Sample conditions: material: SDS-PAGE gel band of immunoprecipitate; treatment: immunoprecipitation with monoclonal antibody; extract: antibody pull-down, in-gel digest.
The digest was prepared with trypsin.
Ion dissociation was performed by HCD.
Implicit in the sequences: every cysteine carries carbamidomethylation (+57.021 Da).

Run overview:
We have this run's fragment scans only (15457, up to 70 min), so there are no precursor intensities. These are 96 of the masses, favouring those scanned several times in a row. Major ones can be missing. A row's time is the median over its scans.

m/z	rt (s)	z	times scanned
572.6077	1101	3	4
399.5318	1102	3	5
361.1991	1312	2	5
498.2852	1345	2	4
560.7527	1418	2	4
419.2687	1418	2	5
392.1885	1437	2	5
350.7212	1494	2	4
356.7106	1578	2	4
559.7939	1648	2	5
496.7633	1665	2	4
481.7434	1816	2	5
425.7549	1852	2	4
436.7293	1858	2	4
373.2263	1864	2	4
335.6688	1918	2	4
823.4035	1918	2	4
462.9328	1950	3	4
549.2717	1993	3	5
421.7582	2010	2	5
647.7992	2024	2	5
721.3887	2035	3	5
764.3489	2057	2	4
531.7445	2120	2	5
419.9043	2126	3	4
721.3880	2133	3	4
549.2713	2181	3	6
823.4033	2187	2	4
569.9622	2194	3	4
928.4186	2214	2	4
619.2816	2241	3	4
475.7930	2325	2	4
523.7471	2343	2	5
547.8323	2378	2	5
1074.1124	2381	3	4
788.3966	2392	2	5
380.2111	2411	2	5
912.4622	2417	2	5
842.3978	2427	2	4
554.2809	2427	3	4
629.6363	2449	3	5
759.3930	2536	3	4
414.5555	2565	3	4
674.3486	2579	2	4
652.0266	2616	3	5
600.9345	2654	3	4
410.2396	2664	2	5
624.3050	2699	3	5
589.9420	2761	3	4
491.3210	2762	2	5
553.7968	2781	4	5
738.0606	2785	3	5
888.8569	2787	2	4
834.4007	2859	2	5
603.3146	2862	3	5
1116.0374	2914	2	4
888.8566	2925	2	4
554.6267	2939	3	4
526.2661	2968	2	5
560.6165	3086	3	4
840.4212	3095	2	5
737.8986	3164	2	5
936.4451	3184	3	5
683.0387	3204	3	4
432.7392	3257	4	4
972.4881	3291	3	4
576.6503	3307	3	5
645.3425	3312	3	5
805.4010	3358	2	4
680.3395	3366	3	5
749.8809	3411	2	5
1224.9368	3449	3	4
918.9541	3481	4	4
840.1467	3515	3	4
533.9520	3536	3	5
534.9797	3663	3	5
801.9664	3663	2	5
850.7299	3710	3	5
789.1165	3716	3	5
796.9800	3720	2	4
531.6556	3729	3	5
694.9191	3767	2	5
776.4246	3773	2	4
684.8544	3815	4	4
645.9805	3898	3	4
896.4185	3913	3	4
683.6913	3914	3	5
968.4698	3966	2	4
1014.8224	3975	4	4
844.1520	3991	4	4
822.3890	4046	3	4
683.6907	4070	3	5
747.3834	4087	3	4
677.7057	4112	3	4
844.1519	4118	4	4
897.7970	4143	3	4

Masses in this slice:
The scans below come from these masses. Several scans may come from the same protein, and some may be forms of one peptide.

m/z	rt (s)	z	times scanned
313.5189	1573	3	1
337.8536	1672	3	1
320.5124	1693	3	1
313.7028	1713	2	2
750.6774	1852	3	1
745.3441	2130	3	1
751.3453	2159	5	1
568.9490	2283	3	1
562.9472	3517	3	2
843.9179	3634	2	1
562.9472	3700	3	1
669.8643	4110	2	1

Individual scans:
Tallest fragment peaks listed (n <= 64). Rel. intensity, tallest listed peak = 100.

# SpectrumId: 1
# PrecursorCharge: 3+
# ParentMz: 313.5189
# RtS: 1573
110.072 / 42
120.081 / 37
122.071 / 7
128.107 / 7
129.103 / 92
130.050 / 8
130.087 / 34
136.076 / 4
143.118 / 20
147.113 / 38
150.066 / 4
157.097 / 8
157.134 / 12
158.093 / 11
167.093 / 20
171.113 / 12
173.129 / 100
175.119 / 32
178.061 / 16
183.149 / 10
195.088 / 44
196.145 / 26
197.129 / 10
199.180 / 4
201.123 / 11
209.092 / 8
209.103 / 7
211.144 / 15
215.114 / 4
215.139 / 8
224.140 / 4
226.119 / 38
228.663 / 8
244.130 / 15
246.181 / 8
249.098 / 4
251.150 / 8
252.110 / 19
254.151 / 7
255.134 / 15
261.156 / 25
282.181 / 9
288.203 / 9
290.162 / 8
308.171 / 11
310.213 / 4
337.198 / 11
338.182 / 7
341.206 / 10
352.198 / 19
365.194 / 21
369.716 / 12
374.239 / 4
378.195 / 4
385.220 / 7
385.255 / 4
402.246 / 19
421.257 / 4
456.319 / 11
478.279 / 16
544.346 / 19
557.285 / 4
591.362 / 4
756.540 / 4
Match: SLGHGLINK
Confidence in the match: 99%
Close rivals: n/a
Protein: WD repeat-containing protein 36 (WDR36, Q8NI36, Homo sapiens)
Peak labels:
110.07 → immonium H
129.10 → y1-H2O
130.09 → y1-NH3
147.11 → y1
173.13 → a2
201.12 → b2
244.13 → y2-NH3
252.11 → internal-GHG
261.16 → y2
308.17 → internal-LGH
341.21 → y6++
365.19 → internal-LGHG
369.72 → y7++
374.24 → y3
421.26 → internal-HGLI
544.35 → y5

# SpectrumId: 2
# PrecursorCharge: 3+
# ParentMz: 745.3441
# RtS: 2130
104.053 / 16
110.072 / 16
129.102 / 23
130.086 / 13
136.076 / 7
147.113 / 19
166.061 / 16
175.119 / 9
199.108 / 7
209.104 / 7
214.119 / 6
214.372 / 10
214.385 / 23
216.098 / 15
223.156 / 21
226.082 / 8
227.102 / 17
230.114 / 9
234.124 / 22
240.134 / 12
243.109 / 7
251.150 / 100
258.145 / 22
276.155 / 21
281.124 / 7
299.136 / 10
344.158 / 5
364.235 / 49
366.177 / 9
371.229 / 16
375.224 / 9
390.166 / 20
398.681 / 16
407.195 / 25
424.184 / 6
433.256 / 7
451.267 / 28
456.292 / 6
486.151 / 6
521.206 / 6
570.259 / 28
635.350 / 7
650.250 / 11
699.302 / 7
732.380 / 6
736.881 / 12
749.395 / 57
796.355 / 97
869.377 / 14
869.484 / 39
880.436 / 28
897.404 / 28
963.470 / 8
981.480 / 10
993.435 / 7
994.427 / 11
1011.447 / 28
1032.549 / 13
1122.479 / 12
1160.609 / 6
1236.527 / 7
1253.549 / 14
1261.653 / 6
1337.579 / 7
Match: LHISPSNMTNQNTPEYMEK
Confidence in the match: 99%
Close rivals: n/a
Protein: Histone deacetylase 2 (HDAC2, Q92769, Homo sapiens)
Peak labels:
104.05 → immonium M
110.07 → immonium H
129.10 → y1-H2O
130.09 → y1-NH3
136.08 → immonium Y
147.11 → y1
199.11 → internal-TP
216.10 → internal-TN
223.16 → a2
227.10 → internal-PE
243.11 → internal-NQ
251.15 → b2
258.15 → y2-H2O
276.16 → y2
281.12 → internal-PSN-H2O
299.14 → internal-PSN
344.16 → internal-TNQ
364.24 → b3
390.17 → y3-NH3
398.68 → y6++
407.20 → y3
433.26 → b4-H2O
451.27 → b4
521.21 → internal-PEYM
570.26 → y4
635.35 → b6
650.25 → internal-PEYME
699.30 → y5
749.40 → b7
796.36 → y6
880.44 → b8
897.40 → y7
963.47 → b9-H2O
981.48 → b9
993.44 → y8-H2O
994.43 → y8-NH3
1011.45 → y8
1122.48 → y9-NH3
1236.53 → y10-NH3
1253.55 → y10
1337.58 → y11-NH3

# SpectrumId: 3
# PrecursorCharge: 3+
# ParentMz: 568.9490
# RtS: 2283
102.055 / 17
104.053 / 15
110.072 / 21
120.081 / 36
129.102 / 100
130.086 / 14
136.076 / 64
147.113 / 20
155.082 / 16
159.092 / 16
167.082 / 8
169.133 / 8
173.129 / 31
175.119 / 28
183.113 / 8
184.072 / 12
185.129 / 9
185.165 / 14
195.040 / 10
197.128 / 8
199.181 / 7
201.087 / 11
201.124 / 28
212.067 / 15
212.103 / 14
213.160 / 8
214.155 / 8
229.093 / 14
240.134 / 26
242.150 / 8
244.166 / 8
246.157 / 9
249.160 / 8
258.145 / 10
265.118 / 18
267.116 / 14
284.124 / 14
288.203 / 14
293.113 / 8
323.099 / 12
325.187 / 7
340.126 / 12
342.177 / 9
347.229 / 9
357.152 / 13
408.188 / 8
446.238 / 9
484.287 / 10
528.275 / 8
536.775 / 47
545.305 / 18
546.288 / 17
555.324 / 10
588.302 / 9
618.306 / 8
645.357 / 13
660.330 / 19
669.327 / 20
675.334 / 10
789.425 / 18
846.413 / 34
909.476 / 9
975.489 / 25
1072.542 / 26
Match: NNQLYPGESFAHSIK
Confidence in the match: 99%
Close rivals: n/a
Protein: Mitochondrial ribonuclease P catalytic subunit (PRORP, O15091, Homo sapiens)
Peak labels:
102.06 → immonium E
110.07 → immonium H
120.08 → immonium F
129.10 → y1-H2O
130.09 → y1-NH3
136.08 → immonium Y
147.11 → y1
212.07 → b2-NH3
229.09 → b2
284.12 → internal-PGE
340.13 → b3-NH3
347.23 → y3
357.15 → b3
484.29 → y4
536.78 → y10++
555.32 → y5
618.31 → y11++
789.43 → y7
975.49 → y9
1072.54 → y10

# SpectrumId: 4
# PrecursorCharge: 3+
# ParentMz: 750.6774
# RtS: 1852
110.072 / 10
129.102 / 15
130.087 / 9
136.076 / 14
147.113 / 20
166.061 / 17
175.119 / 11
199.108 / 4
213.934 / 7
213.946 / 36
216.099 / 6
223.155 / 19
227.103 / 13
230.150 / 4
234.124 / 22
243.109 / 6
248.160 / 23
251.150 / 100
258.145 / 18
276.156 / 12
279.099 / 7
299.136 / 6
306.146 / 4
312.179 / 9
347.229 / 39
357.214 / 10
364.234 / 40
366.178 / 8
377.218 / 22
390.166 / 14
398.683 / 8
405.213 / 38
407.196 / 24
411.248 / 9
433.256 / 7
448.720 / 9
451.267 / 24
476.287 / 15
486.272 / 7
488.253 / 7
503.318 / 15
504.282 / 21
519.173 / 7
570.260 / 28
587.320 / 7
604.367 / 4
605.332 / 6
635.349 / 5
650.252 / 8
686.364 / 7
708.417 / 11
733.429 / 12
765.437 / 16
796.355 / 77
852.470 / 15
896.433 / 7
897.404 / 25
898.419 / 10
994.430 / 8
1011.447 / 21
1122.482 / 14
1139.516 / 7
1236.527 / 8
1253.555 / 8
Compared with scan 2, the neutral mass is about 16.00 Da heavier. Recurring here: scan 2's y2, y3, y4, y6, y6++, y7, y8 and y10. Shifted by that mass: that scan's b8 to 896.43.
Match: LHISPSNM[Oxidation]TNQNTPEYMEK
Confidence in the match: 99%
Close rivals: n/a
Protein: Histone deacetylase 2 (HDAC2, Q92769, Homo sapiens)
Peak labels:
110.07 → immonium H
129.10 → y1-H2O
130.09 → y1-NH3
136.08 → immonium Y
147.11 → y1
199.11 → internal-TP
216.10 → internal-TN
223.16 → a2
227.10 → internal-PE
243.11 → internal-NQ
251.15 → b2
258.15 → y2-H2O
276.16 → y2
299.14 → internal-PSN
364.23 → b3
390.17 → y3-NH3
398.68 → y6++
407.20 → y3
433.26 → b4-H2O
448.72 → b8++
451.27 → b4
570.26 → y4
635.35 → b6
650.25 → internal-PEYME
796.36 → y6
896.43 → b8
897.40 → y7
1011.45 → y8
1122.48 → y9-NH3
1236.53 → y10-NH3
1253.56 → y10

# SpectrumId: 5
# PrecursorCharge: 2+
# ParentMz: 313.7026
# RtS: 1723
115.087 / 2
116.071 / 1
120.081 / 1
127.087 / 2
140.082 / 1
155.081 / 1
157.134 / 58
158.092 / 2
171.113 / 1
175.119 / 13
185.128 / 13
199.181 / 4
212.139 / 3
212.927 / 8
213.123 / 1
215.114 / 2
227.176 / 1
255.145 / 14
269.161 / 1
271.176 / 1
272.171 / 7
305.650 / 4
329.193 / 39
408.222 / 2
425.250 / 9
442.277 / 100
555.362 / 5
Match: not identified

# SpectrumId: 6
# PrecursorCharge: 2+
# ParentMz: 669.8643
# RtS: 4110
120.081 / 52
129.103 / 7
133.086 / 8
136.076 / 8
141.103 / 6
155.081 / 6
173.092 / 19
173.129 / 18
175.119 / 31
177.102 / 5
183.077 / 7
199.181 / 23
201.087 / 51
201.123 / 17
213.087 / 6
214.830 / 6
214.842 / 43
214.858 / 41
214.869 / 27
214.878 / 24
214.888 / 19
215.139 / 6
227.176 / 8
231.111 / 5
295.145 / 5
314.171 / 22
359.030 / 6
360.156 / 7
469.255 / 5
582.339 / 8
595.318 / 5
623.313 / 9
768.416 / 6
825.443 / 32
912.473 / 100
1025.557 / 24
Match: EALISGWLFFR
Confidence in the match: 99%
Close rivals: n/a
Protein: Sarcoplasmic/endoplasmic reticulum calcium ATPase 3 (ATP2A3, Q93084, Homo sapiens)
Peak labels:
120.08 → immonium F
173.09 → a2
173.13 → internal-IS-CO
175.12 → y1
183.08 → b2-H2O
199.18 → internal-LI-CO
201.09 → b2
201.12 → internal-IS
227.18 → internal-LI
295.15 → internal-FF
314.17 → b3
469.26 → y3
582.34 → y4
768.42 → y5
825.44 → y6
912.47 → y7
1025.56 → y8

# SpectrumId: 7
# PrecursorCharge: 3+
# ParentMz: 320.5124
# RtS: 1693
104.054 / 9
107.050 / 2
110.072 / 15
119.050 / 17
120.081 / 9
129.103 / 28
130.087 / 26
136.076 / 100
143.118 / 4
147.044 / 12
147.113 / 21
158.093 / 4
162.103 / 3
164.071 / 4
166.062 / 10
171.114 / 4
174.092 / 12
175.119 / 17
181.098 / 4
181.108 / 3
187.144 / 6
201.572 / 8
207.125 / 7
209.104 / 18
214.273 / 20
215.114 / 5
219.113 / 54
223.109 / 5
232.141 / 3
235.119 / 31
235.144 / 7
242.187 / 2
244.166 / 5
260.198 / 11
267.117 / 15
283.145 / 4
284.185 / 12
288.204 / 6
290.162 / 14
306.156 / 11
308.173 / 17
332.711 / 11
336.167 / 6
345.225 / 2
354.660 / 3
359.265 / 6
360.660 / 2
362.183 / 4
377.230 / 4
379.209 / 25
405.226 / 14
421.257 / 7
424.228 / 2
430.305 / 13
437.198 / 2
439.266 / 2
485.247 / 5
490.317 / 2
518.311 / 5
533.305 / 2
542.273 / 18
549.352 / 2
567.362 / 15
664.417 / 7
Match: none found

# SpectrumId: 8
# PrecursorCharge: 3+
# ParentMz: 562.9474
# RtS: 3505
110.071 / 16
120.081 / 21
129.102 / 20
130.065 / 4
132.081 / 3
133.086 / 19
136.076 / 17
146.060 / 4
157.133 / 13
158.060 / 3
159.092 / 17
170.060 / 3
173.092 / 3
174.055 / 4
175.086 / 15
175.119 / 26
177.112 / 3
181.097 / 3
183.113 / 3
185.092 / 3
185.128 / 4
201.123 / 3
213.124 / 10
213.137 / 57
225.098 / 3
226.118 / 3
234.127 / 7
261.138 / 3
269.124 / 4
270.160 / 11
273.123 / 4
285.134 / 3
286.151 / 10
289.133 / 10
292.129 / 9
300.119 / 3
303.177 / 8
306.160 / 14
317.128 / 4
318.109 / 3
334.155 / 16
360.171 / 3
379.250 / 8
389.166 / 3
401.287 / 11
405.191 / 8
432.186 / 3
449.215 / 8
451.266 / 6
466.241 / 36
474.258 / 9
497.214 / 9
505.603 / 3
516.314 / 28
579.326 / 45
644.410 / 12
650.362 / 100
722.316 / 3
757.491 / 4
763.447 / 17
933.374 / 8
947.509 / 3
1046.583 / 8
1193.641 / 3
Match: WFSTTDWIAIYQR
Confidence in the match: 99%
Close rivals: n/a
Protein: cAMP-dependent protein kinase (prkacab, Q6DBV8, Danio rerio)
Peak labels:
120.08 → immonium F
136.08 → immonium Y
157.13 → internal-IA-CO
159.09 → immonium W
175.12 → y1
185.13 → internal-IA
286.15 → y2-NH3
292.13 → internal-YQ
303.18 → y2
306.16 → a2
334.16 → b2
449.22 → y3-NH3
466.24 → y3
579.33 → y4
650.36 → y5
763.45 → y6

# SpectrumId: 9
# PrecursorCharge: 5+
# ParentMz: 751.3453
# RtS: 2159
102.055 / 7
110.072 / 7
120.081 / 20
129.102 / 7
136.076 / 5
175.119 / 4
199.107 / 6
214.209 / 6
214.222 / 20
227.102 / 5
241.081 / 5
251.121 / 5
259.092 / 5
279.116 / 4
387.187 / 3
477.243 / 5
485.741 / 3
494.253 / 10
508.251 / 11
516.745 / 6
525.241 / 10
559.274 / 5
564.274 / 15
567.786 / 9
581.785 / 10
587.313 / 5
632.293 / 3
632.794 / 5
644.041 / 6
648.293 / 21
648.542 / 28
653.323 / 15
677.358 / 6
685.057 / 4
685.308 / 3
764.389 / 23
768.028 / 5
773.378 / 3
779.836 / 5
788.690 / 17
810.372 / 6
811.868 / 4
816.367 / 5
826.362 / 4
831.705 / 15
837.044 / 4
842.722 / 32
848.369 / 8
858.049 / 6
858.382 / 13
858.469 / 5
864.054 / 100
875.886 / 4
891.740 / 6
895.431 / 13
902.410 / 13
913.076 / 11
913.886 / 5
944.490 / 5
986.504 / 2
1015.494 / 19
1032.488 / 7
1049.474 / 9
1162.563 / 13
Match: KEKEEEELFPESERPEM[Oxidation]LSEQEHMSISGSSAR picked at isotope +1
Confidence in the match: 40%
Close rivals: KEKEEEELFPESERPEM[Oxidation]LSEQ[Deamidated]EHMSISGSSAR (35%); KEKEEEELFPESER[Deamidated]PEM[Oxidation]LSEQEHMSISGSSAR (5%)
Protein: Poly(U)-binding-splicing factor PUF60 (PUF60, Q9UHX1, Homo sapiens)
Peak labels, taking the likeliest candidate:
102.06 → immonium E
110.07 → immonium H
120.08 → immonium F
175.12 → y1
199.11 → internal-PE-CO
227.10 → internal-PE
241.08 → internal-EE-H2O
259.09 → internal-EE
387.19 → b6++
477.24 → y5
508.25 → b8++
516.75 → y10++
564.27 → y6
581.79 → b9++
677.36 → y7
764.39 → y8
788.69 → y21+++
831.71 → y22+++
864.05 → y23+++
895.43 → y9
902.41 → b7
913.08 → y24+++
1015.49 → b8
1032.49 → y10
1162.56 → b9

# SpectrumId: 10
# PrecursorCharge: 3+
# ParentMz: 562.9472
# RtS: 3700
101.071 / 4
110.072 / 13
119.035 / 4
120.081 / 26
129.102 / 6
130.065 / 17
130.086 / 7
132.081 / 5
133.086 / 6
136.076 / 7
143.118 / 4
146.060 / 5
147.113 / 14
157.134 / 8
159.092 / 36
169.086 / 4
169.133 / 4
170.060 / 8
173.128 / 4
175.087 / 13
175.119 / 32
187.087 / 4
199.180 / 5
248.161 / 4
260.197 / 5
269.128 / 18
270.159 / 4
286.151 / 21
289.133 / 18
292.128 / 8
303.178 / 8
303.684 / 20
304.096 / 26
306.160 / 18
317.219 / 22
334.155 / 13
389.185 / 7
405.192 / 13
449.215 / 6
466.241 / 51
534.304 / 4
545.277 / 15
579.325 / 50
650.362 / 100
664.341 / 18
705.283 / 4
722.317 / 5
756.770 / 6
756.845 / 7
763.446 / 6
The same precursor as scan 8, but 3 min later. Shared peaks include scan 8's b2, y1, y2, y3, y4, y5 and y6.
Match: WFSTTDWIAIYQR
Confidence in the match: 99%
Close rivals: n/a
Protein: cAMP-dependent protein kinase (prkacab, Q6DBV8, Danio rerio)
Peak labels:
101.07 → immonium Q
120.08 → immonium F
136.08 → immonium Y
159.09 → immonium W
175.12 → y1
286.15 → y2-NH3
292.13 → internal-YQ
303.18 → y2
306.16 → a2
334.16 → b2
449.22 → y3-NH3
466.24 → y3
579.33 → y4
650.36 → y5
763.45 → y6

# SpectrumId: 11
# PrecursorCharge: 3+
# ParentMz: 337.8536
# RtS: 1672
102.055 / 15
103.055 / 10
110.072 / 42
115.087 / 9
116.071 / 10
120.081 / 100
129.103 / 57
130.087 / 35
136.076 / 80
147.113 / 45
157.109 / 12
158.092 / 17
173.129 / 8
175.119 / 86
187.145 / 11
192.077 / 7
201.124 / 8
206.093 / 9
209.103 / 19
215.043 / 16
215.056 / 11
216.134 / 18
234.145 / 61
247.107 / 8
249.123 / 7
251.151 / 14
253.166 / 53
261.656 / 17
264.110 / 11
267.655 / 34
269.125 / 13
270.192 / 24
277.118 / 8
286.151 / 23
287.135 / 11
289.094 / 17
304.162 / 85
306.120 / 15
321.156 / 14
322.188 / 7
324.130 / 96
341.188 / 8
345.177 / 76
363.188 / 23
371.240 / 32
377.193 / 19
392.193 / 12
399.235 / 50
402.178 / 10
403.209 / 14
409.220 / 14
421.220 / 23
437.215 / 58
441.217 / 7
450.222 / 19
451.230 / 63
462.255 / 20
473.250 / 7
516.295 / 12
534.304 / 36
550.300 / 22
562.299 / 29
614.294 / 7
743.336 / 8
Match: DAHLLVESK
Confidence in the match: 99%
Close rivals: n/a
Protein: Leucine-rich PPR motif-containing protein, mitochondrial (LRPPRC, P42704, Homo sapiens)
Peak labels:
102.06 → immonium E
110.07 → immonium H
129.10 → y1-H2O
130.09 → y1-NH3
147.11 → y1
216.13 → y2-H2O
234.15 → y2
306.12 → b3-H2O
322.19 → internal-AHL
324.13 → b3
345.18 → y3-H2O
363.19 → y3
409.22 → a4
437.22 → b4
462.26 → y4
550.30 → b5

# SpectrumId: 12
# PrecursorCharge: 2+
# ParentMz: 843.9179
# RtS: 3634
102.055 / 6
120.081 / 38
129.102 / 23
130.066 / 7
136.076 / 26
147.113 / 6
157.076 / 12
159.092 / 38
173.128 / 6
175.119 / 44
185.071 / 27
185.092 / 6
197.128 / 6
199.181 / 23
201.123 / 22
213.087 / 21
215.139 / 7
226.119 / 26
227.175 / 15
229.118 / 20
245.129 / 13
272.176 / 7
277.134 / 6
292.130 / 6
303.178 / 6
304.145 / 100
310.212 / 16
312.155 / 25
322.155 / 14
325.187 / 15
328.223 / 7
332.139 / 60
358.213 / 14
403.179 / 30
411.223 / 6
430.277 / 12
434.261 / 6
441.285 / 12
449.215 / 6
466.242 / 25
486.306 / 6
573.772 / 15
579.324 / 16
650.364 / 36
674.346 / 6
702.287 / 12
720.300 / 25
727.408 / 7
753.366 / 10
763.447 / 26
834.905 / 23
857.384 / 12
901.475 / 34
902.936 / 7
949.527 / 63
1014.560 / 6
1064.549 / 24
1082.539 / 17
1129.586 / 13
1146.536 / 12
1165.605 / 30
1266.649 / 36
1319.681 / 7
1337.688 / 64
The same neutral mass as scan 8, in a different charge state, but 2 min later. Recurring here: that scan's y1, y2, y3, y4, y5 and y6.
Match: WFSTTDWIAIYQR
Confidence in the match: 98%
Close rivals: n/a
Protein: cAMP-dependent protein kinase (prkacab, Q6DBV8, Danio rerio)
Peak labels:
120.08 → immonium F
136.08 → immonium Y
159.09 → immonium W
175.12 → y1
303.18 → y2
403.18 → b3-H2O
449.22 → y3-NH3
466.24 → y3
579.32 → y4
650.36 → y5
720.30 → b6-H2O
763.45 → y6
834.91 → precursor-H2O++
949.53 → y7
1064.55 → y8
1165.61 → y9
1266.65 → y10

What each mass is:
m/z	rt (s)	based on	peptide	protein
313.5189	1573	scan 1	SLGHGLINK	WDR36
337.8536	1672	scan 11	DAHLLVESK	LRPPRC
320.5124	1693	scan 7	not assigned	-
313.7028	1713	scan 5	not assigned	-
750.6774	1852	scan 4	LHISPSNM[Oxidation]TNQNTPEYMEK	HDAC2
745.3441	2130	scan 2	LHISPSNMTNQNTPEYMEK	HDAC2
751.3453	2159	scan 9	KEKEEEELFPESERPEM[Oxidation]LSEQEHMSISGSSAR picked at isotope +1 (modification uncertain)	PUF60
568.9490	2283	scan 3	NNQLYPGESFAHSIK	PRORP
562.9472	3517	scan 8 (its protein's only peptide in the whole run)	WFSTTDWIAIYQR	prkacab (rests on one peptide)
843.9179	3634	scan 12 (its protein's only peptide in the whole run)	WFSTTDWIAIYQR	prkacab (rests on one peptide)
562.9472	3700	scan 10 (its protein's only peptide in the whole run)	WFSTTDWIAIYQR	prkacab (rests on one peptide)
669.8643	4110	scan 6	EALISGWLFFR	ATP2A3